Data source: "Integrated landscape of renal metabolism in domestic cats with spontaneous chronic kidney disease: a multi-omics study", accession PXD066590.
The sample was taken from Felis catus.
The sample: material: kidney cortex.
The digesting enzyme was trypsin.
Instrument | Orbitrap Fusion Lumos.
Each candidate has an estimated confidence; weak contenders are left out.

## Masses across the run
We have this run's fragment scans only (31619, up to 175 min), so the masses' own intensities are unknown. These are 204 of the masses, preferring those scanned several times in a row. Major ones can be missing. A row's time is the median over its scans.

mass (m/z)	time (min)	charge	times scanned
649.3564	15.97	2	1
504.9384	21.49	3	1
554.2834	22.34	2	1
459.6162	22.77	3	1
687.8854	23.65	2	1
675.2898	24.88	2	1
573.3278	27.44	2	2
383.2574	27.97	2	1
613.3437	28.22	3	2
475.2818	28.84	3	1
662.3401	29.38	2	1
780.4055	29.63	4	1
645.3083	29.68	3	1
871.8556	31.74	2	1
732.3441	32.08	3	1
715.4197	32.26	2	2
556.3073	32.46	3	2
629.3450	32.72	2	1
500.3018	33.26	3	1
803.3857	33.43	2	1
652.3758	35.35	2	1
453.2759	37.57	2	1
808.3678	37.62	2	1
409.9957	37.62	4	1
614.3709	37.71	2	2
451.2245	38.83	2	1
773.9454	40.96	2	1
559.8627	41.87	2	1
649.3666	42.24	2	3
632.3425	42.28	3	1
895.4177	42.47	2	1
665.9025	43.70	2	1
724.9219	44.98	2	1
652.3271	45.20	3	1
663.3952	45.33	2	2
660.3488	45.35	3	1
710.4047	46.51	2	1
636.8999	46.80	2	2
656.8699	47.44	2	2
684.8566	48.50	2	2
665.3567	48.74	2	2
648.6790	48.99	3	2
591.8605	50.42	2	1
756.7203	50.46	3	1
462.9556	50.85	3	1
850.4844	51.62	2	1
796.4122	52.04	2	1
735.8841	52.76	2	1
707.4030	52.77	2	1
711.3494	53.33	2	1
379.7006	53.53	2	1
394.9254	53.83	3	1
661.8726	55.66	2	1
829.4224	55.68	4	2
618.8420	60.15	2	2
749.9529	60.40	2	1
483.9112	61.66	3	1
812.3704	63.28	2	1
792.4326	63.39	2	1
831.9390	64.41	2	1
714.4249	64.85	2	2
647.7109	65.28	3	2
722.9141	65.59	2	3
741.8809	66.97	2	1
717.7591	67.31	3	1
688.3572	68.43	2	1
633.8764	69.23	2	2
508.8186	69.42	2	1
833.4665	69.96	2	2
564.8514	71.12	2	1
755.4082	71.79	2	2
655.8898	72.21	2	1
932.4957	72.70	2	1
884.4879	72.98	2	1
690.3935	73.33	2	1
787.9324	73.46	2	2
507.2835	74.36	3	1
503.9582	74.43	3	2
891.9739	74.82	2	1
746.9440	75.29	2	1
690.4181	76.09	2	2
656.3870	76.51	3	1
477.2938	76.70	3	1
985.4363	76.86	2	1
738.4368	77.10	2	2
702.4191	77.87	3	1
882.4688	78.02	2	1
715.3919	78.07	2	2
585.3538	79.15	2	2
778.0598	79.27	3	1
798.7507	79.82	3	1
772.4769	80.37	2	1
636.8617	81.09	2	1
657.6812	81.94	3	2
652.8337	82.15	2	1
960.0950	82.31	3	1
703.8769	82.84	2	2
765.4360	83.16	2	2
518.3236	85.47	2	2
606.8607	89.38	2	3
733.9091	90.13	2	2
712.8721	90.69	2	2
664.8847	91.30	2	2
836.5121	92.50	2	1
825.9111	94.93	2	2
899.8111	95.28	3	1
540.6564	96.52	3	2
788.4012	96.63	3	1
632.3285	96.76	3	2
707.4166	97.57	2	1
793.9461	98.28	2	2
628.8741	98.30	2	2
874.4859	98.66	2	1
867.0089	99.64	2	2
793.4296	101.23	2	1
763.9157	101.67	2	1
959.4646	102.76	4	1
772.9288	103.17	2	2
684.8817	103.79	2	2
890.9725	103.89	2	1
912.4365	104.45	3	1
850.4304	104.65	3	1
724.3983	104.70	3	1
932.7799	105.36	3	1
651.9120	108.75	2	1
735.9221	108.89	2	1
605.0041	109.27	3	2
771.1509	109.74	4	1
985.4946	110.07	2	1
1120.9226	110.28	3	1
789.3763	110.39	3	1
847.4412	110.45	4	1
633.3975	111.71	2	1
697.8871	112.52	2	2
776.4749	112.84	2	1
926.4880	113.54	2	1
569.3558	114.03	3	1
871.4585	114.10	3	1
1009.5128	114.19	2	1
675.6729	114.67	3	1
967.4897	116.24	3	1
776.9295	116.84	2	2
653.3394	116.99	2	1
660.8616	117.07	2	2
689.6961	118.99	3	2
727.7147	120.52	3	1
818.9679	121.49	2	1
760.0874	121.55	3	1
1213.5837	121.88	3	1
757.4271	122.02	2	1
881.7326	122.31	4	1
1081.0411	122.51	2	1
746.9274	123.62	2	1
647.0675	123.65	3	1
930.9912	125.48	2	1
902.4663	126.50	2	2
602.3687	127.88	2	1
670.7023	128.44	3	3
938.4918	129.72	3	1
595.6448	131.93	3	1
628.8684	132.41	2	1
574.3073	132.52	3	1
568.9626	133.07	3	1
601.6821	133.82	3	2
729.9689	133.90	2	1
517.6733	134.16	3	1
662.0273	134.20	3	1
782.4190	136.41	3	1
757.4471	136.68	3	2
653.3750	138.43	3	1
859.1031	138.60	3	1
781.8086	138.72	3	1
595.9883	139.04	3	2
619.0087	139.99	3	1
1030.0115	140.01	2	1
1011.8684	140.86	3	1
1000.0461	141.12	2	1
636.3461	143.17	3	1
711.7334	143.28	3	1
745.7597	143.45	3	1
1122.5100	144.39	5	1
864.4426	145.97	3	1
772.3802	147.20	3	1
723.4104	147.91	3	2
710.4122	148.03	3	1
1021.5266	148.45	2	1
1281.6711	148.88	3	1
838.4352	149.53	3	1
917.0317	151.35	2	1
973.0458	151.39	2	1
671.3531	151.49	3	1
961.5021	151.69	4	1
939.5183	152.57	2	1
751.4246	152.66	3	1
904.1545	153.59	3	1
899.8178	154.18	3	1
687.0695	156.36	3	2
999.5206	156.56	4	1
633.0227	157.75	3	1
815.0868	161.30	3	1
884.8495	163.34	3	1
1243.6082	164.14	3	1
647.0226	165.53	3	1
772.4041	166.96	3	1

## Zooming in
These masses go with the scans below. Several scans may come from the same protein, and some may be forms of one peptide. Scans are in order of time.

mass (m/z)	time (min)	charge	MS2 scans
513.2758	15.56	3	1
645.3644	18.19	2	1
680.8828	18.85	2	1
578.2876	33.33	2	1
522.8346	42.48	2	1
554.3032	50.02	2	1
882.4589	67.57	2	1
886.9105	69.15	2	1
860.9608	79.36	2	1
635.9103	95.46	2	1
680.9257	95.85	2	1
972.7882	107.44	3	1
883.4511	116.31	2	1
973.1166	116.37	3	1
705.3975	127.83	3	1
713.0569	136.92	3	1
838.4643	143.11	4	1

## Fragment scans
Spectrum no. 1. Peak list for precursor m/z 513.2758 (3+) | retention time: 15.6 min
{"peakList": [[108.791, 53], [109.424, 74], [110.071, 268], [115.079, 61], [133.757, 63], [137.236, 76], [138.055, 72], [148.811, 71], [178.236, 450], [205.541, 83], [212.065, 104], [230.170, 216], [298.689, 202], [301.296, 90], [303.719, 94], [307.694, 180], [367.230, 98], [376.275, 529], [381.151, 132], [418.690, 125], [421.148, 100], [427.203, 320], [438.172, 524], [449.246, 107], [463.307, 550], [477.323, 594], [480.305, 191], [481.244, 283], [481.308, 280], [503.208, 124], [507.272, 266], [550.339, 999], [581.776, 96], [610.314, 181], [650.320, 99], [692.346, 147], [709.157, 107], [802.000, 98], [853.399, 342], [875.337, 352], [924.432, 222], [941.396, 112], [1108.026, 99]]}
Possible peptides: {"(tmt)-HGADQDAHTK(tmt)": "99%"}
Source protein: Ankyrin 2 (ANK2, A0ABI7YAW4)
Annotated peaks: y2+ (477.323); y1+ (376.275); b6+ (853.399); b6++ (427.203); immonium H (110.071); precursor-H2O+++ (507.272); b7+ (924.432); cleaved tag (230.170); y3-H2O++ (298.689); b4+ (610.314); y3++ (307.694); b6-NH3++ (418.690); b1+ (367.230); b9++ (581.776)

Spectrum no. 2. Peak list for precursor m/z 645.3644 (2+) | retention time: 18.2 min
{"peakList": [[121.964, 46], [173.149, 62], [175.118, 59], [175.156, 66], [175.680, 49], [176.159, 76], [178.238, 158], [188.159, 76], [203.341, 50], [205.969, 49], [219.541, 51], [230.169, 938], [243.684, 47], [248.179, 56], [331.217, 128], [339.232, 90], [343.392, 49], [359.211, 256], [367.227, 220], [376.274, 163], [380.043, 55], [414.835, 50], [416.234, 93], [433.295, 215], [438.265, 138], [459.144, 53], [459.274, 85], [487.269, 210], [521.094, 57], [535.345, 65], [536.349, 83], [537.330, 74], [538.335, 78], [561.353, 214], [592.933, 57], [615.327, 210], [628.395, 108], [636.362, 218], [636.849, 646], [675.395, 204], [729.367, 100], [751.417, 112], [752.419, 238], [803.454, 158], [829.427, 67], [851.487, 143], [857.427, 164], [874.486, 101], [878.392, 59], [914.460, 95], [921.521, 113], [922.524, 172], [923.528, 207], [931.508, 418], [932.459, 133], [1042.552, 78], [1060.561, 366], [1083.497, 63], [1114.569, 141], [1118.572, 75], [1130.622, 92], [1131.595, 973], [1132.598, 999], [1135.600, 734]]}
Possible peptides: {"(tmt)-EGAQNQGK(tmt)": "99%"}
Source protein: Ribosome receptor lysine/proline rich domain-containing protein (RRBP1, A0ABI7VW46)
Annotated peaks: cleaved tag (230.169); precursor-NH3++ (636.849); y7+ (931.508); b1+ (359.211); precursor-H2O++ (636.362); y2+ (433.295); y3+ (561.353); b3+ (487.269); b4+ (615.327); y4+ (675.395); b6+ (857.427); y1+ (376.274); y5+ (803.454); a1+ (331.217); y6+ (874.486); b5+ (729.367); b2+ (416.234); a3+ (459.274)

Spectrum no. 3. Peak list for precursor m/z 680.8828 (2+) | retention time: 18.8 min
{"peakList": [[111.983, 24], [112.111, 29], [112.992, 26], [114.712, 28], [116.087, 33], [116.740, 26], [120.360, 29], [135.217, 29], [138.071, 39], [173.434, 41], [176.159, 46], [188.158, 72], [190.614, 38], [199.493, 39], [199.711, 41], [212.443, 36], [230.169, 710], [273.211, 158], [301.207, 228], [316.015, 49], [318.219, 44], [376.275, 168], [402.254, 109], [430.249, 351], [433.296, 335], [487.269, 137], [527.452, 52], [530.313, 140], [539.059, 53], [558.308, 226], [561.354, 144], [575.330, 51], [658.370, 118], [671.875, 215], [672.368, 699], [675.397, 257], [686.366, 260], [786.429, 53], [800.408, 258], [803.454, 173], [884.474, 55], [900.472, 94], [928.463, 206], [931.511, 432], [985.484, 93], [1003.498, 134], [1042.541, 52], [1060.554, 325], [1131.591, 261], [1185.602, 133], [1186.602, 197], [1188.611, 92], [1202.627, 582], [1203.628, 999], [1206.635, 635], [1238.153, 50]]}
Relative to scan 2, the neutral mass is about 71.04 Da heavier. Recurring here: scan 2's y1+, y2+, y3+, y4+, y5+ and y7+. Moved by the same mass: scan 2's b1+ to 430.249 (b2+ here), b2+ to 487.269 (b3+ here), b3+ to 558.308 (b4+ here), b4+ to 686.366 (b5+ here), b5+ to 800.408 (b6+ here).
Possible peptides: {"(tmt)-AEGAQNQGK(tmt)": "99%"}
Source protein: Ribosome receptor lysine/proline rich domain-containing protein (RRBP1, A0ABI7VW46)
Annotated peaks: cleaved tag (230.169); precursor-NH3++ (672.368); y7+ (931.511); b2+ (430.249); y2+ (433.296); y8+ (1060.554); b5+ (686.366); b6+ (800.408); y4+ (675.397); b1+ (301.207); b4+ (558.308); precursor-H2O++ (671.875); b7+ (928.463); y5+ (803.454); y1+ (376.275); a1+ (273.211); y3+ (561.354); a4+ (530.313); b3+ (487.269); y4-NH3+ (658.370); a2+ (402.254); a7+ (900.472); b8+ (985.484); y5-NH3+ (786.429); y8-H2O+ (1042.541)

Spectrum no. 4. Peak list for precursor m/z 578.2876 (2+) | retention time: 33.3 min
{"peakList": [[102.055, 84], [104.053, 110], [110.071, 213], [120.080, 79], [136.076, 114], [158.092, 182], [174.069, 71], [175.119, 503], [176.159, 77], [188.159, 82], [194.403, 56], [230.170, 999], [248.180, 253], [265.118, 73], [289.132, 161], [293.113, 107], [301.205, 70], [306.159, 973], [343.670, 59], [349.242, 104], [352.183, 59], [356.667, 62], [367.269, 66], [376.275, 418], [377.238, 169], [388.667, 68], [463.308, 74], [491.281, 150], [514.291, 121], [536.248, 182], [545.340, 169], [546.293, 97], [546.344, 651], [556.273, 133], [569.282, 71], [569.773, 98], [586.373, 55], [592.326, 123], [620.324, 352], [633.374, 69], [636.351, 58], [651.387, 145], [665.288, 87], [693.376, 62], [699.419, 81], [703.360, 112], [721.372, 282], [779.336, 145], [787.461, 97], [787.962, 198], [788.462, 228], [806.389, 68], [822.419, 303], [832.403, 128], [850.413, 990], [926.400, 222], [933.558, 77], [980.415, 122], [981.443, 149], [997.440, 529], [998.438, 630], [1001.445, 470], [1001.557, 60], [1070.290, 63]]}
Possible peptides: {"(tmt)-FNETEMR": "99%"}
Source protein: Phospholipid/glycerol acyltransferase domain-containing protein (AGPAT5, A0ABI7VVJ4)
Annotated peaks: cleaved tag (230.170); b5+ (850.413); y2+ (306.159); y1+ (175.119); b3+ (620.324); a5+ (822.419); b4+ (721.372); y4+ (536.248); y1-NH3+ (158.092); b1+ (377.238); y2-NH3+ (289.132); b2+ (491.281); y6+ (779.336); b5-H2O+ (832.403); a3+ (592.326); b4-H2O+ (703.360); immonium M (104.053); a1+ (349.242); precursor-NH3++ (569.773); y5+ (665.288); immonium E (102.055); immonium F (120.080); precursor-H2O++ (569.282); a4+ (693.376)

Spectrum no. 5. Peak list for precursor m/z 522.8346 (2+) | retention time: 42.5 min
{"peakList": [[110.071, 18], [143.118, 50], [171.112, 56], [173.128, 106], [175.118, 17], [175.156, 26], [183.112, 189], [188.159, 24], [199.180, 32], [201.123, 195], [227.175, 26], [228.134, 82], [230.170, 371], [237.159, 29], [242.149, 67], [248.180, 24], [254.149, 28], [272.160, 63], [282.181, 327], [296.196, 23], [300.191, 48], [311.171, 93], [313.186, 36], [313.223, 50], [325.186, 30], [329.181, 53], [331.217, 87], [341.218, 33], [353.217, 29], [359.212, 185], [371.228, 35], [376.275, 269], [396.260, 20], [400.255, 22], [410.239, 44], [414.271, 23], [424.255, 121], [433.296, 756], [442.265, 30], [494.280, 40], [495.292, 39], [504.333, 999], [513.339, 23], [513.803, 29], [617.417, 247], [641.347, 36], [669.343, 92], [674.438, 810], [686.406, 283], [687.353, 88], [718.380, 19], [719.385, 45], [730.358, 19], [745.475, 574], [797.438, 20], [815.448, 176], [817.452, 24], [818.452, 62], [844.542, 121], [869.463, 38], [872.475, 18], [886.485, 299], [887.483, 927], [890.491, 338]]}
Possible peptides: {"VTVAGLAGK(tmt)": "99%"}
Source protein: DJ-1/PfpI domain-containing protein (PARK7, A0ABI7ZWL6)
Annotated peaks: y3+ (504.333); y5+ (674.438); y2+ (433.296); y6+ (745.475); cleaved tag (230.170); b3-H2O+ (282.181); y1+ (376.275); y4+ (617.417); b2+ (201.123); b2-H2O+ (183.112); y7+ (844.542); a2+ (173.128); internal-VAG (228.134); internal-AGL (242.149); internal-TVA (272.160); internal-VA (171.112); internal-TVAG (329.181); internal-VA-CO (143.118); b3+ (300.191); b5-H2O+ (410.239); internal-AGLA (313.186); b4+ (371.228); internal-VAGL (341.218); b4-H2O+ (353.217); internal-TVA-H2O (254.149)

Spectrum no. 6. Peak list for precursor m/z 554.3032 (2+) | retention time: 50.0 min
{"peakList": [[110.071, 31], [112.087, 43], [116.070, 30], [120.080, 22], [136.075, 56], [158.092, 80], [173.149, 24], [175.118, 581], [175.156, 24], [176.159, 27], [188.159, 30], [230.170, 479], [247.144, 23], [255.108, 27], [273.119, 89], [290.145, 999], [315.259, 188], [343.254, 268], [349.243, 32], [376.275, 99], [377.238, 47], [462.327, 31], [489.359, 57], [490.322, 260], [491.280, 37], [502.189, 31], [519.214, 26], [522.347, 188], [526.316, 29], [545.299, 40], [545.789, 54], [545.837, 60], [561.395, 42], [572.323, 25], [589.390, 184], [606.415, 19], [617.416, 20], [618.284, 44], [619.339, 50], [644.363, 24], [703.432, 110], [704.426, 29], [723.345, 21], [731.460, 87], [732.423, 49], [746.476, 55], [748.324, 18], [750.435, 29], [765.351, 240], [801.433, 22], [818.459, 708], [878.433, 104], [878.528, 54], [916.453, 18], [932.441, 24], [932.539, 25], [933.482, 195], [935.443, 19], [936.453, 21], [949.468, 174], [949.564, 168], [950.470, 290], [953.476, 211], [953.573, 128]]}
Possible peptides: {"(tmt)-IFVNDDR": "99%"}
Source protein: Interleukin enhancer binding factor 3 (ILF3, A0ABI7Y6I6)
Annotated peaks: y2+ (290.145); b5+ (818.459); y1+ (175.118); cleaved tag (230.170); b1+ (343.254); b2+ (490.322); y6+ (765.351); b6+ (933.482); a1+ (315.259); b3+ (589.390); b4+ (703.432); y2-NH3+ (273.119); y1-NH3+ (158.092); precursor-NH3++ (545.789); y5+ (618.284); immonium R-NH3 (112.087); a3+ (561.395); precursor-H2O++ (545.299); a2+ (462.327); y4-NH3+ (502.189); y4+ (519.214); internal-FV (247.144); b5-NH3+ (801.433); immonium F (120.080); b6-NH3+ (916.453); y6-NH3+ (748.324)

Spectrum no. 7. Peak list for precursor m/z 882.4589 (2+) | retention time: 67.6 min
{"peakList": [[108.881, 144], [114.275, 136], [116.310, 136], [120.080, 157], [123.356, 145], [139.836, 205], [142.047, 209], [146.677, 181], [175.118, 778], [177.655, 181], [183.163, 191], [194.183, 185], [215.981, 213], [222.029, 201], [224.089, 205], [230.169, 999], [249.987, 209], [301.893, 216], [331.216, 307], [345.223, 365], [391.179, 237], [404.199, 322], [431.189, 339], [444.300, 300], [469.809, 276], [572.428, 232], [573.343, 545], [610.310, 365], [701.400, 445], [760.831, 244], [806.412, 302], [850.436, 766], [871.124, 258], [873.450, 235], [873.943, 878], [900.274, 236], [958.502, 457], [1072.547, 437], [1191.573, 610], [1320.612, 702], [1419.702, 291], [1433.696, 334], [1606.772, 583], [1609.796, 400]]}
Possible peptides: {"(tmt)-TLEQQENFAEVAR": "99%"}
Source protein: Ankyrin 2 (ANK2, A0ABI7YAW4)
Annotated peaks: cleaved tag (230.169); precursor-NH3++ (873.943); y1+ (175.118); y11+ (1320.612); y10+ (1191.573); b3+ (573.343); b6+ (958.502); b4+ (701.400); b7+ (1072.547); y3+ (345.223); y12+ (1433.696); b1+ (331.216); y7+ (806.412); b2+ (444.300); b10+ (1419.702); precursor-H2O++ (873.450); immonium F (120.080)

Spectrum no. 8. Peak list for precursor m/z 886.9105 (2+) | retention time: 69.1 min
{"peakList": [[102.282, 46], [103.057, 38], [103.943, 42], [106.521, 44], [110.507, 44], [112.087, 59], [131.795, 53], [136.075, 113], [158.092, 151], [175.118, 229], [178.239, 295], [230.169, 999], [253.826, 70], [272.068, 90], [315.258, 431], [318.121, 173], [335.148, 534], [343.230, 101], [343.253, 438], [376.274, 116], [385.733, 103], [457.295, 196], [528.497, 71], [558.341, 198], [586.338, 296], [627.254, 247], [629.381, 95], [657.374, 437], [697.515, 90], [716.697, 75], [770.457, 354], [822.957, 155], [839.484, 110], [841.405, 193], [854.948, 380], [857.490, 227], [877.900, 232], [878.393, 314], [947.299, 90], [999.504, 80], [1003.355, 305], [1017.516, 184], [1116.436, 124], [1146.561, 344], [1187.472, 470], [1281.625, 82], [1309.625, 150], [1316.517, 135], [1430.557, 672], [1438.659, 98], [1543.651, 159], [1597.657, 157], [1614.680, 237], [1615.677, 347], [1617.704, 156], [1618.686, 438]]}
Possible peptides: {"(tmt)-INEALSC(cam)EYEC(cam)R": "99%"}
Source protein: Family with sequence similarity 98 member B (FAM98B, A0ABI7YT72)
Annotated peaks: cleaved tag (230.169); y11+ (1430.557); y2+ (335.148); y9+ (1187.472); b1+ (343.253); b4+ (657.374); a1+ (315.258); b5+ (770.457); b8+ (1146.561); precursor-NH3++ (878.393); y7+ (1003.355); b3+ (586.338); y4+ (627.254); precursor-H2O++ (877.900); y1+ (175.118); b6+ (857.490); a3+ (558.341); b2+ (457.295); b7+ (1017.516); y2-NH3+ (318.121); y1-NH3+ (158.092); b9+ (1309.625); y10+ (1316.517); y8+ (1116.436); immonium Y (136.075); b6-H2O+ (839.484); b10+ (1438.659); a4+ (629.381); a9+ (1281.625); b7-H2O+ (999.504); immonium R-NH3 (112.087)

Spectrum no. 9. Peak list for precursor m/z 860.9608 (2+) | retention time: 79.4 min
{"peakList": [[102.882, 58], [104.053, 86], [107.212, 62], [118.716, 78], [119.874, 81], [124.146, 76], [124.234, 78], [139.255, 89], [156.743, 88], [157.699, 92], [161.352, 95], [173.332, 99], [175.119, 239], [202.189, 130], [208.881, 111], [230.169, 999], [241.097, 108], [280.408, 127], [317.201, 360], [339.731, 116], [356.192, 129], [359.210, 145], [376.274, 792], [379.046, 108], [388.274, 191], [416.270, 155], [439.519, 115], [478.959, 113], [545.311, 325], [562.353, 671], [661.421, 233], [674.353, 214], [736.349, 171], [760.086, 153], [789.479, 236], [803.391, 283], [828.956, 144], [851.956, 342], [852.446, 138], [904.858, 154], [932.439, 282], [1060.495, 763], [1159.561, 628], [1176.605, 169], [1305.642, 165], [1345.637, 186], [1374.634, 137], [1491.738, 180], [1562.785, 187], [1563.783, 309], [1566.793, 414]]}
Possible peptides: {"(tmt)-SVEEEEQVWK(tmt)": "99%"}
Source protein: Ribosome receptor lysine/proline rich domain-containing protein (RRBP1, A0ABI7VW46)
Annotated peaks: cleaved tag (230.169); y1+ (376.274); b7+ (1060.495); y2+ (562.353); b8+ (1159.561); b1+ (317.201); precursor-H2O++ (851.956); b3+ (545.311); b5+ (803.391); b6+ (932.439); y4+ (789.479); y3+ (661.421); b4+ (674.353); a2+ (388.274); b9+ (1345.637); y7+ (1176.605); y8+ (1305.642); b2+ (416.270); precursor-NH3++ (852.446)

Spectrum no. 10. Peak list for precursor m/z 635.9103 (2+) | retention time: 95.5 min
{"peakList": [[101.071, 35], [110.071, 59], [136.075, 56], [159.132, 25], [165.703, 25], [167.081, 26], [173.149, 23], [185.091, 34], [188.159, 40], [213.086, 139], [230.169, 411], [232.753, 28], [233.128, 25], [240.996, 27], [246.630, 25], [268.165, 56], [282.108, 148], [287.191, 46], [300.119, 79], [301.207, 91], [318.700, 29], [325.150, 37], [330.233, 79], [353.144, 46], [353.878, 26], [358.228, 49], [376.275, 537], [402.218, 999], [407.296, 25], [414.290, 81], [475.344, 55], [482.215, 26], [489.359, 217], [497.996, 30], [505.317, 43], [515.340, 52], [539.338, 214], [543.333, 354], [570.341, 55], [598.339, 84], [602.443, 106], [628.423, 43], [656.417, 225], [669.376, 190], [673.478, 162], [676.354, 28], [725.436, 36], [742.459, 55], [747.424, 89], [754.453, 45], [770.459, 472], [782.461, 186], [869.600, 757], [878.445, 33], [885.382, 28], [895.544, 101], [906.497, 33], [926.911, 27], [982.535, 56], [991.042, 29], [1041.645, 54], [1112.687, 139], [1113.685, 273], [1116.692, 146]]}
Possible peptides: {"(tmt)-GDPVAILK(tmt)": "99%"}
Source protein: Ribosome receptor lysine/proline rich domain-containing protein (RRBP1, A0ABI7VW46)
Annotated peaks: b2+ (402.218); y6+ (869.600); y1+ (376.275); cleaved tag (230.169); y2+ (489.359); b5+ (669.376); b6+ (782.461); y4+ (673.478); internal-DP (213.086); y3+ (602.443); b7+ (895.544); b4+ (598.339); internal-PVA (268.165); a4+ (570.341); b1+ (287.191); internal-DP-CO (185.091)

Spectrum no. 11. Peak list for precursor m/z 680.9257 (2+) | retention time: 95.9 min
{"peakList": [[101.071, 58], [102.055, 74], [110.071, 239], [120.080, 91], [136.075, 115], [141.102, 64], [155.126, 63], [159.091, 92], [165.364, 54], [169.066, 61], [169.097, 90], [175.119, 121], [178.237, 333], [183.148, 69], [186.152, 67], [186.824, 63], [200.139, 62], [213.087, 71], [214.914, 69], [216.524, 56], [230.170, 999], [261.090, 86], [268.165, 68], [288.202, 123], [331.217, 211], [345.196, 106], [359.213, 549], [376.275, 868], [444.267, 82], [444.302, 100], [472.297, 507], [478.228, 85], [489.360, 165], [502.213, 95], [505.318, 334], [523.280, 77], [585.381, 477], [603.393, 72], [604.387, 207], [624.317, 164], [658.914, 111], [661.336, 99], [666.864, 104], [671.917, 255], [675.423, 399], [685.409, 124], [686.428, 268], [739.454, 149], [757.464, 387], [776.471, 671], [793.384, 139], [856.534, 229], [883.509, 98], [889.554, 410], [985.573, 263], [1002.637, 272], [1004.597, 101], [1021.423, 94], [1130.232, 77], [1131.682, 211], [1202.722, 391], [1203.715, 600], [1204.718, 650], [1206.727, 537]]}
Possible peptides: {"(tmt)-ELLTAVEK(tmt)": "99%"}
Source protein: Kynurenine 3-monooxygenase (KMO, A0ABI7WF44)
Annotated peaks: cleaved tag (230.170); y1+ (376.275); y5+ (776.471); b1+ (359.213); b2+ (472.297); b3+ (585.381); y6+ (889.554); y4+ (675.423); b5+ (757.464); y2+ (505.318); y7+ (1002.637); b4+ (686.428); b7+ (985.573); precursor-H2O++ (671.917); b6+ (856.534); a1+ (331.217); y3+ (604.387); b5-H2O+ (739.454); a2+ (444.302); immonium E (102.055)

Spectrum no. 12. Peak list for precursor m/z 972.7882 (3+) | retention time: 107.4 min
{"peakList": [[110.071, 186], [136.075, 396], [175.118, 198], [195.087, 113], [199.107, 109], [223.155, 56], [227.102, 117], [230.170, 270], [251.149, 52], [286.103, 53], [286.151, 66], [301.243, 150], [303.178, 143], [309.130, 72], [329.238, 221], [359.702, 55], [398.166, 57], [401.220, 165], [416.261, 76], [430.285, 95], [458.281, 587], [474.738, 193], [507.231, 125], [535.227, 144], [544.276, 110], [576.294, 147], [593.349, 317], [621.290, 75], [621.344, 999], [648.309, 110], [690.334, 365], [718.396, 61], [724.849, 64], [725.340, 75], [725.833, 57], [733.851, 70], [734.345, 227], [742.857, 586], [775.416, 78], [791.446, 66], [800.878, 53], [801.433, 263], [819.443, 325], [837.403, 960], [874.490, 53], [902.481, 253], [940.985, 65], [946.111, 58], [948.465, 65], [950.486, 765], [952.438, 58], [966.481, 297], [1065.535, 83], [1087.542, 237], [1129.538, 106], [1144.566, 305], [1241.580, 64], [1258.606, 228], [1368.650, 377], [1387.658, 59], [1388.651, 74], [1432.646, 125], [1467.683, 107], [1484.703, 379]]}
Possible peptides: {"(tmt)-VEYPTM(ox)YSTDPENGHLFNC(cam)IQR": "99%"}
Source protein: Microsomal glutathione S-transferase 3 (MGST3, A0ABI7W1S3)
Annotated peaks: b3+ (621.344); y6+ (837.403); y7+ (950.486); b2+ (458.281); y12++ (742.857); immonium Y (136.075); y12+ (1484.703); b10-CH4SO+ (1368.650); y5+ (690.334); b5+ (819.443); a3+ (593.349); y9+ (1144.566); b6+ (966.481); cleaved tag (230.170); b5-H2O+ (801.433); b6-CH4SO+ (902.481); y8+ (1087.542); y10+ (1258.606); y12-NH3++ (734.345); b1+ (329.238); y1+ (175.118); immonium H (110.071); a1+ (301.243); y4+ (576.294); internal-PENGH (535.227); y2+ (303.178); b10+ (1432.646); internal-PE (227.102); internal-GH (195.087); y8++ (544.276); internal-PENGHL (648.309); internal-PT (199.107); y12-NH3+ (1467.683); b7+ (1129.538); a2+ (430.285); y3+ (416.261); y10-NH3++ (621.290); y11+ isotope (1388.651); internal-NGH (309.130); y12-H2O++ (733.851); a5+ (791.446); y2-NH3+ (286.151); b6-H2O+ (948.465); y10-NH3+ (1241.580); b4+ (718.396); y11+ (1387.658); internal-PENG (398.166); internal-HL-CO (223.155); internal-HL (251.149)

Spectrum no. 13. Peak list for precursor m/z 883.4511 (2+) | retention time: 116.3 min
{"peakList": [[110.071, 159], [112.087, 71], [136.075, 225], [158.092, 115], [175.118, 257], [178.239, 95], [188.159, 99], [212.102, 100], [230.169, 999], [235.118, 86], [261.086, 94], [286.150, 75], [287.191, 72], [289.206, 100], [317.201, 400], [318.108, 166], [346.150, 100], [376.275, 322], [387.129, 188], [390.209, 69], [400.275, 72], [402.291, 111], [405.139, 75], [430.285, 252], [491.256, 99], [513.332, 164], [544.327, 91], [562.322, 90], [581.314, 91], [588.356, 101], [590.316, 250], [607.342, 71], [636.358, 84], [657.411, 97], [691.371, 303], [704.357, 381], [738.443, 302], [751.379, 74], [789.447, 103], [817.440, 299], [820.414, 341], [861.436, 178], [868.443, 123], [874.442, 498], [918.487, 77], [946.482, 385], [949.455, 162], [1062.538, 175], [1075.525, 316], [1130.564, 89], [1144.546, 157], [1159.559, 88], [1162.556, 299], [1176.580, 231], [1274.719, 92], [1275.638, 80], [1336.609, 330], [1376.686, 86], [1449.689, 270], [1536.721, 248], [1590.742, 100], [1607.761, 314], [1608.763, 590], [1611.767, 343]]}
Possible peptides: {"(tmt)-SLC(cam)NLEESITSAGR": "99%"}
Source protein: Family with sequence similarity 98 member B (FAM98B, A0ABI7YT72)
Annotated peaks: cleaved tag (230.169); precursor-H2O++ (874.442); b1+ (317.201); b6+ (946.482); b4+ (704.357); y8+ (820.414); y12+ (1336.609); b7+ (1075.525); y7+ (691.371); b5+ (817.440); b8+ (1162.556); y13+ (1449.689); y1+ (175.118); b2+ (430.285); b3+ (590.316); y11+ (1176.580); y10+ (1062.538); y9+ (949.455); b8-H2O+ (1144.546); y1-NH3+ (158.092); a2+ (402.291); a5+ (789.447); a1+ (289.206); y5+ (491.256); a3+ (562.322); y11-NH3+ (1159.559); b10+ (1376.686); b9+ (1275.638); a6+ (918.487); y3-NH3+ (286.150); immonium R-NH3 (112.087); y4+ (390.209)

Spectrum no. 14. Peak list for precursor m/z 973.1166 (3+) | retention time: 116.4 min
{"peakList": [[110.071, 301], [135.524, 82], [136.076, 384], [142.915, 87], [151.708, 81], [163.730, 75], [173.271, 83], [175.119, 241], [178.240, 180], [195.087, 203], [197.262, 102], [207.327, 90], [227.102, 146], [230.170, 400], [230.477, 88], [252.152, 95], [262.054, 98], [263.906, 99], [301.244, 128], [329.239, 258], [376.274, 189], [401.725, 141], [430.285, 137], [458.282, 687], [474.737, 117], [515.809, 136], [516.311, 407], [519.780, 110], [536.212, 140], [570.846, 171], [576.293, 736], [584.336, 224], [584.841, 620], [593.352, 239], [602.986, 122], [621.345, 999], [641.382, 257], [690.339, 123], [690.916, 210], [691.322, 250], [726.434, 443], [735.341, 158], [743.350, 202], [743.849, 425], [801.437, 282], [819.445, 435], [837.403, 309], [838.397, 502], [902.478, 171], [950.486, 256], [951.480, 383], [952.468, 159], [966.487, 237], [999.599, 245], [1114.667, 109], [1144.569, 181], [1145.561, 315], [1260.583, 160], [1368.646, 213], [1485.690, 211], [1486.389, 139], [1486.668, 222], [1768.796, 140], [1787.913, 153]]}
Against scan 12, this peptide measures about 0.99 Da heavier. Recurring here: that scan's b5+, b6+, y1+, y4+, y5+, y6+, y7+ and y9+. Shifted by that mass, divided by the ion's charge: scan 12's y12+ to 1485.690, y12++ to 743.350.
Possible peptides: {"(tmt)-VEYPTM(ox)YSTDPEN(deam)GHLFNC(cam)IQR": "85%", "(tmt)-VEYPTM(ox)YSTDPENGHLFN(deam)C(cam)IQR": "10%"}
Source protein: Microsomal glutathione S-transferase 3 (MGST3, A0ABI7W1S3)
Annotated peaks, assuming the first: b3+ (621.345); y4+ (576.293); b2+ (458.282); b5+ (819.445); cleaved tag (230.170); immonium Y (136.076); y6+ (837.403); immonium H (110.071); b5-H2O+ (801.437); b1+ (329.239); y7+ (950.486); y1+ (175.119); a3+ (593.352); b6+ (966.487); b10-CH4SO+ (1368.646); y12+ (1485.690); internal-GH (195.087); y12++ (743.350); y9+ (1144.569); b6-CH4SO+ (902.478); internal-PE (227.102); internal-PEN(deam)GH (536.212); a2+ (430.285); a1+ (301.244); y5+ (690.339)

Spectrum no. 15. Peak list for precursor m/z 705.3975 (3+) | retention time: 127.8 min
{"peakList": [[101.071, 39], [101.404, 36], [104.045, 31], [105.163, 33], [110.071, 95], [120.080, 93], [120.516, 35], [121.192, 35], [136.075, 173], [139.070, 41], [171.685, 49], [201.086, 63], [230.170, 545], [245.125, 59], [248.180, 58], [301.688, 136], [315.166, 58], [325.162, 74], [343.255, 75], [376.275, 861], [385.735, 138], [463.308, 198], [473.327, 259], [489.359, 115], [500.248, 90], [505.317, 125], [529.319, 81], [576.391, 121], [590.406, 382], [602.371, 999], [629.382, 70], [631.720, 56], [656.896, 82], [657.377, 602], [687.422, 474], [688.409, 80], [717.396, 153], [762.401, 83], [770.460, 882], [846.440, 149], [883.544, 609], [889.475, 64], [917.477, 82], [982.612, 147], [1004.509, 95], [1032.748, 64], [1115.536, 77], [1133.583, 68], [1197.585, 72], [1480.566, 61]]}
Possible peptides: {"(tmt)-EIGQLIVQSAEDPEK(tmt)": "98%"}
Source protein: DENN domain containing 10 (DENND10, A0ABI7WR97)
Annotated peaks: y3+ (602.371); b5+ (770.460); y1+ (376.275); b6+ (883.544); b4+ (657.377); cleaved tag (230.170); y4+ (717.396); y5+ (846.440); b7+ (982.612); y3++ (301.688); y2+ (505.317); y7+ (1004.509); y6+ (917.477); b3+ (529.319); y8-NH3+ (1115.536); a4+ (629.382); internal-AE (201.086); internal-VQS (315.166); immonium Q (101.071)

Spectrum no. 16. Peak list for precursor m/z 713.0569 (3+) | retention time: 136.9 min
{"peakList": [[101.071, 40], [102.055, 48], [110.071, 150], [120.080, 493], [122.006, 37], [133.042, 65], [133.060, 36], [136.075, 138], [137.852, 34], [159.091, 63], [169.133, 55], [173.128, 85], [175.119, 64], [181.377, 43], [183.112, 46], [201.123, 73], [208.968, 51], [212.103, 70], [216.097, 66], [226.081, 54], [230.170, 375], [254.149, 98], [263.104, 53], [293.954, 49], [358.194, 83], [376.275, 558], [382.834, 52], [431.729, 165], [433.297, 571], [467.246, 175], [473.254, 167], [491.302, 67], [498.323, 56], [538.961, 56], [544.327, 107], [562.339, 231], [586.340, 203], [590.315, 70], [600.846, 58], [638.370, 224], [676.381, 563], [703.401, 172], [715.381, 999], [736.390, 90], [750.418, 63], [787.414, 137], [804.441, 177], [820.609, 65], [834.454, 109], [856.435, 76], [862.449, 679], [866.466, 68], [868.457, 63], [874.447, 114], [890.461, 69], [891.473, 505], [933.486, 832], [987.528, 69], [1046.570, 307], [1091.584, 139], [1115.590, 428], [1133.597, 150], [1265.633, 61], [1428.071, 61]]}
Possible peptides: {"(tmt)-NEIEFALSISQNEGK(tmt)": "99%"}
Source protein: Aminopeptidase (ERAP1, A0ABI7WVQ6)
Annotated peaks: b4+ (715.381); b6+ (933.486); b5+ (862.449); y2+ (433.297); y4+ (676.381); y1+ (376.275); y6+ (891.473); immonium F (120.080); b8-H2O+ (1115.590); cleaved tag (230.170); b7+ (1046.570); y3+ (562.339); b3+ (586.340); y5+ (804.441); b2+ (473.254); b8+ (1133.597); y8+ (1091.584); y5-NH3+ (787.414); y6-NH3+ (874.447); a5+ (834.454); y3-H2O+ (544.327); internal-LS-CO (173.128); internal-LS (201.123); y7-NH3+ (987.528); internal-SQ (216.097); immonium E (102.055); internal-LS-H2O (183.112); immonium Q (101.071)
Further peaks fit a co-eluting peptide: (tmt)-LC(cam)SLYENDC(cam)IFDK(tmt) (3+), giving y2+ (491.302); b3+ (590.315); y3+ (638.370); b4+ (703.401); b5+ (866.466)

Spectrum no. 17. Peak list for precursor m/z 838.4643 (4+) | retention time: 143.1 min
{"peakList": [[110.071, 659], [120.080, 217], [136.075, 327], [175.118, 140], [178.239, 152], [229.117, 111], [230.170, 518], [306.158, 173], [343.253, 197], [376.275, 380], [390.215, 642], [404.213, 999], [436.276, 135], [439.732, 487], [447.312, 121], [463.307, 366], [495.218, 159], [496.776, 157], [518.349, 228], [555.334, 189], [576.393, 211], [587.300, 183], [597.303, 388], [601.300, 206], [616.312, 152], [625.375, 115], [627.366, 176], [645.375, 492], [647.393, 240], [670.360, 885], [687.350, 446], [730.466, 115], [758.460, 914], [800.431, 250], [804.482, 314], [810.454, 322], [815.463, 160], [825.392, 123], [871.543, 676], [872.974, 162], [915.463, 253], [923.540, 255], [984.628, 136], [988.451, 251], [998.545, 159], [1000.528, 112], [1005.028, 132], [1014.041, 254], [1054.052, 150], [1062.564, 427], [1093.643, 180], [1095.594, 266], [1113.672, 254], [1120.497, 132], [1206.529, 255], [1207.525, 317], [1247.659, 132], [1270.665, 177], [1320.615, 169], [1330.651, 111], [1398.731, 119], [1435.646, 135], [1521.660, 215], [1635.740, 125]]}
Possible peptides: {"(tmt)-GTVGTLLLENPPGQN(deam)GLTHQGLLYEAAK(tmt)": "95%"}
Source protein: isoleucine--tRNA ligase (IARS1, A0ABI7X2A0)
Annotated peaks: b6+ (758.460); b7+ (871.543); immonium H (110.071); cleaved tag (230.170); b5+ (645.375); y18++ (1062.564); y1+ (376.275); immonium Y (136.075); y5+ (810.454); y6+ (923.540); b9+ (1113.672); y17++ (1014.041); y4+ (647.393); y3+ (518.349); y8+ (1093.643); b5-H2O+ (627.366); y14++ (872.974); y13++ (815.463); internal-PPGQN(deam) (495.218); y18-NH3++ (1054.052); b8+ (984.628); y17-H2O++ (1005.028); y2+ (447.312); a6+ (730.466)

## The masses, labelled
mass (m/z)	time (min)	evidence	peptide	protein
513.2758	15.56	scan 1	(tmt)-HGADQDAHTK(tmt)	ANK2
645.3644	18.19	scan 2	(tmt)-EGAQNQGK(tmt)	RRBP1
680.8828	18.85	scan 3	(tmt)-AEGAQNQGK(tmt)	RRBP1
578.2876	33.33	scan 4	(tmt)-FNETEMR	AGPAT5
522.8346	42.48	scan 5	VTVAGLAGK(tmt)	PARK7
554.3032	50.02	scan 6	(tmt)-IFVNDDR	ILF3
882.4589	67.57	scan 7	(tmt)-TLEQQENFAEVAR	ANK2
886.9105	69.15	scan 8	(tmt)-INEALSC(cam)EYEC(cam)R	FAM98B
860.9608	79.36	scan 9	(tmt)-SVEEEEQVWK(tmt)	RRBP1
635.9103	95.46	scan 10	(tmt)-GDPVAILK(tmt)	RRBP1
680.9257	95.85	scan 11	(tmt)-ELLTAVEK(tmt)	KMO
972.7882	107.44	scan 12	(tmt)-VEYPTM(ox)YSTDPENGHLFNC(cam)IQR	MGST3
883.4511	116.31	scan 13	(tmt)-SLC(cam)NLEESITSAGR	FAM98B
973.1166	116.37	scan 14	(tmt)-VEYPTM(ox)YSTDPEN(deam)GHLFNC(cam)IQR (site uncertain)	MGST3
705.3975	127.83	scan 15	(tmt)-EIGQLIVQSAEDPEK(tmt)	DENND10
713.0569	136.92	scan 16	(tmt)-NEIEFALSISQNEGK(tmt)	ERAP1
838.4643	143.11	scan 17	(tmt)-GTVGTLLLENPPGQN(deam)GLTHQGLLYEAAK(tmt)	IARS1

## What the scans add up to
- Scans 1 and 7: 2 peptides of Ankyrin 2 (ANK2, A0ABI7YAW4). These scans cover residues 732-741 and 1338-1350 of its 4114 residues.
- Scans 2, 3, 9 and 10: 4 peptides of Ribosome receptor lysine/proline rich domain-containing protein (RRBP1, A0ABI7VW46). These scans cover residues 348-356, 759-766 and 1212-1221 of its 1474 residues.
- Scans 8 and 13: 2 peptides of Family with sequence similarity 98 member B (FAM98B, A0ABI7YT72). These scans cover residues 61-74 and 210-221 of its 433 residues.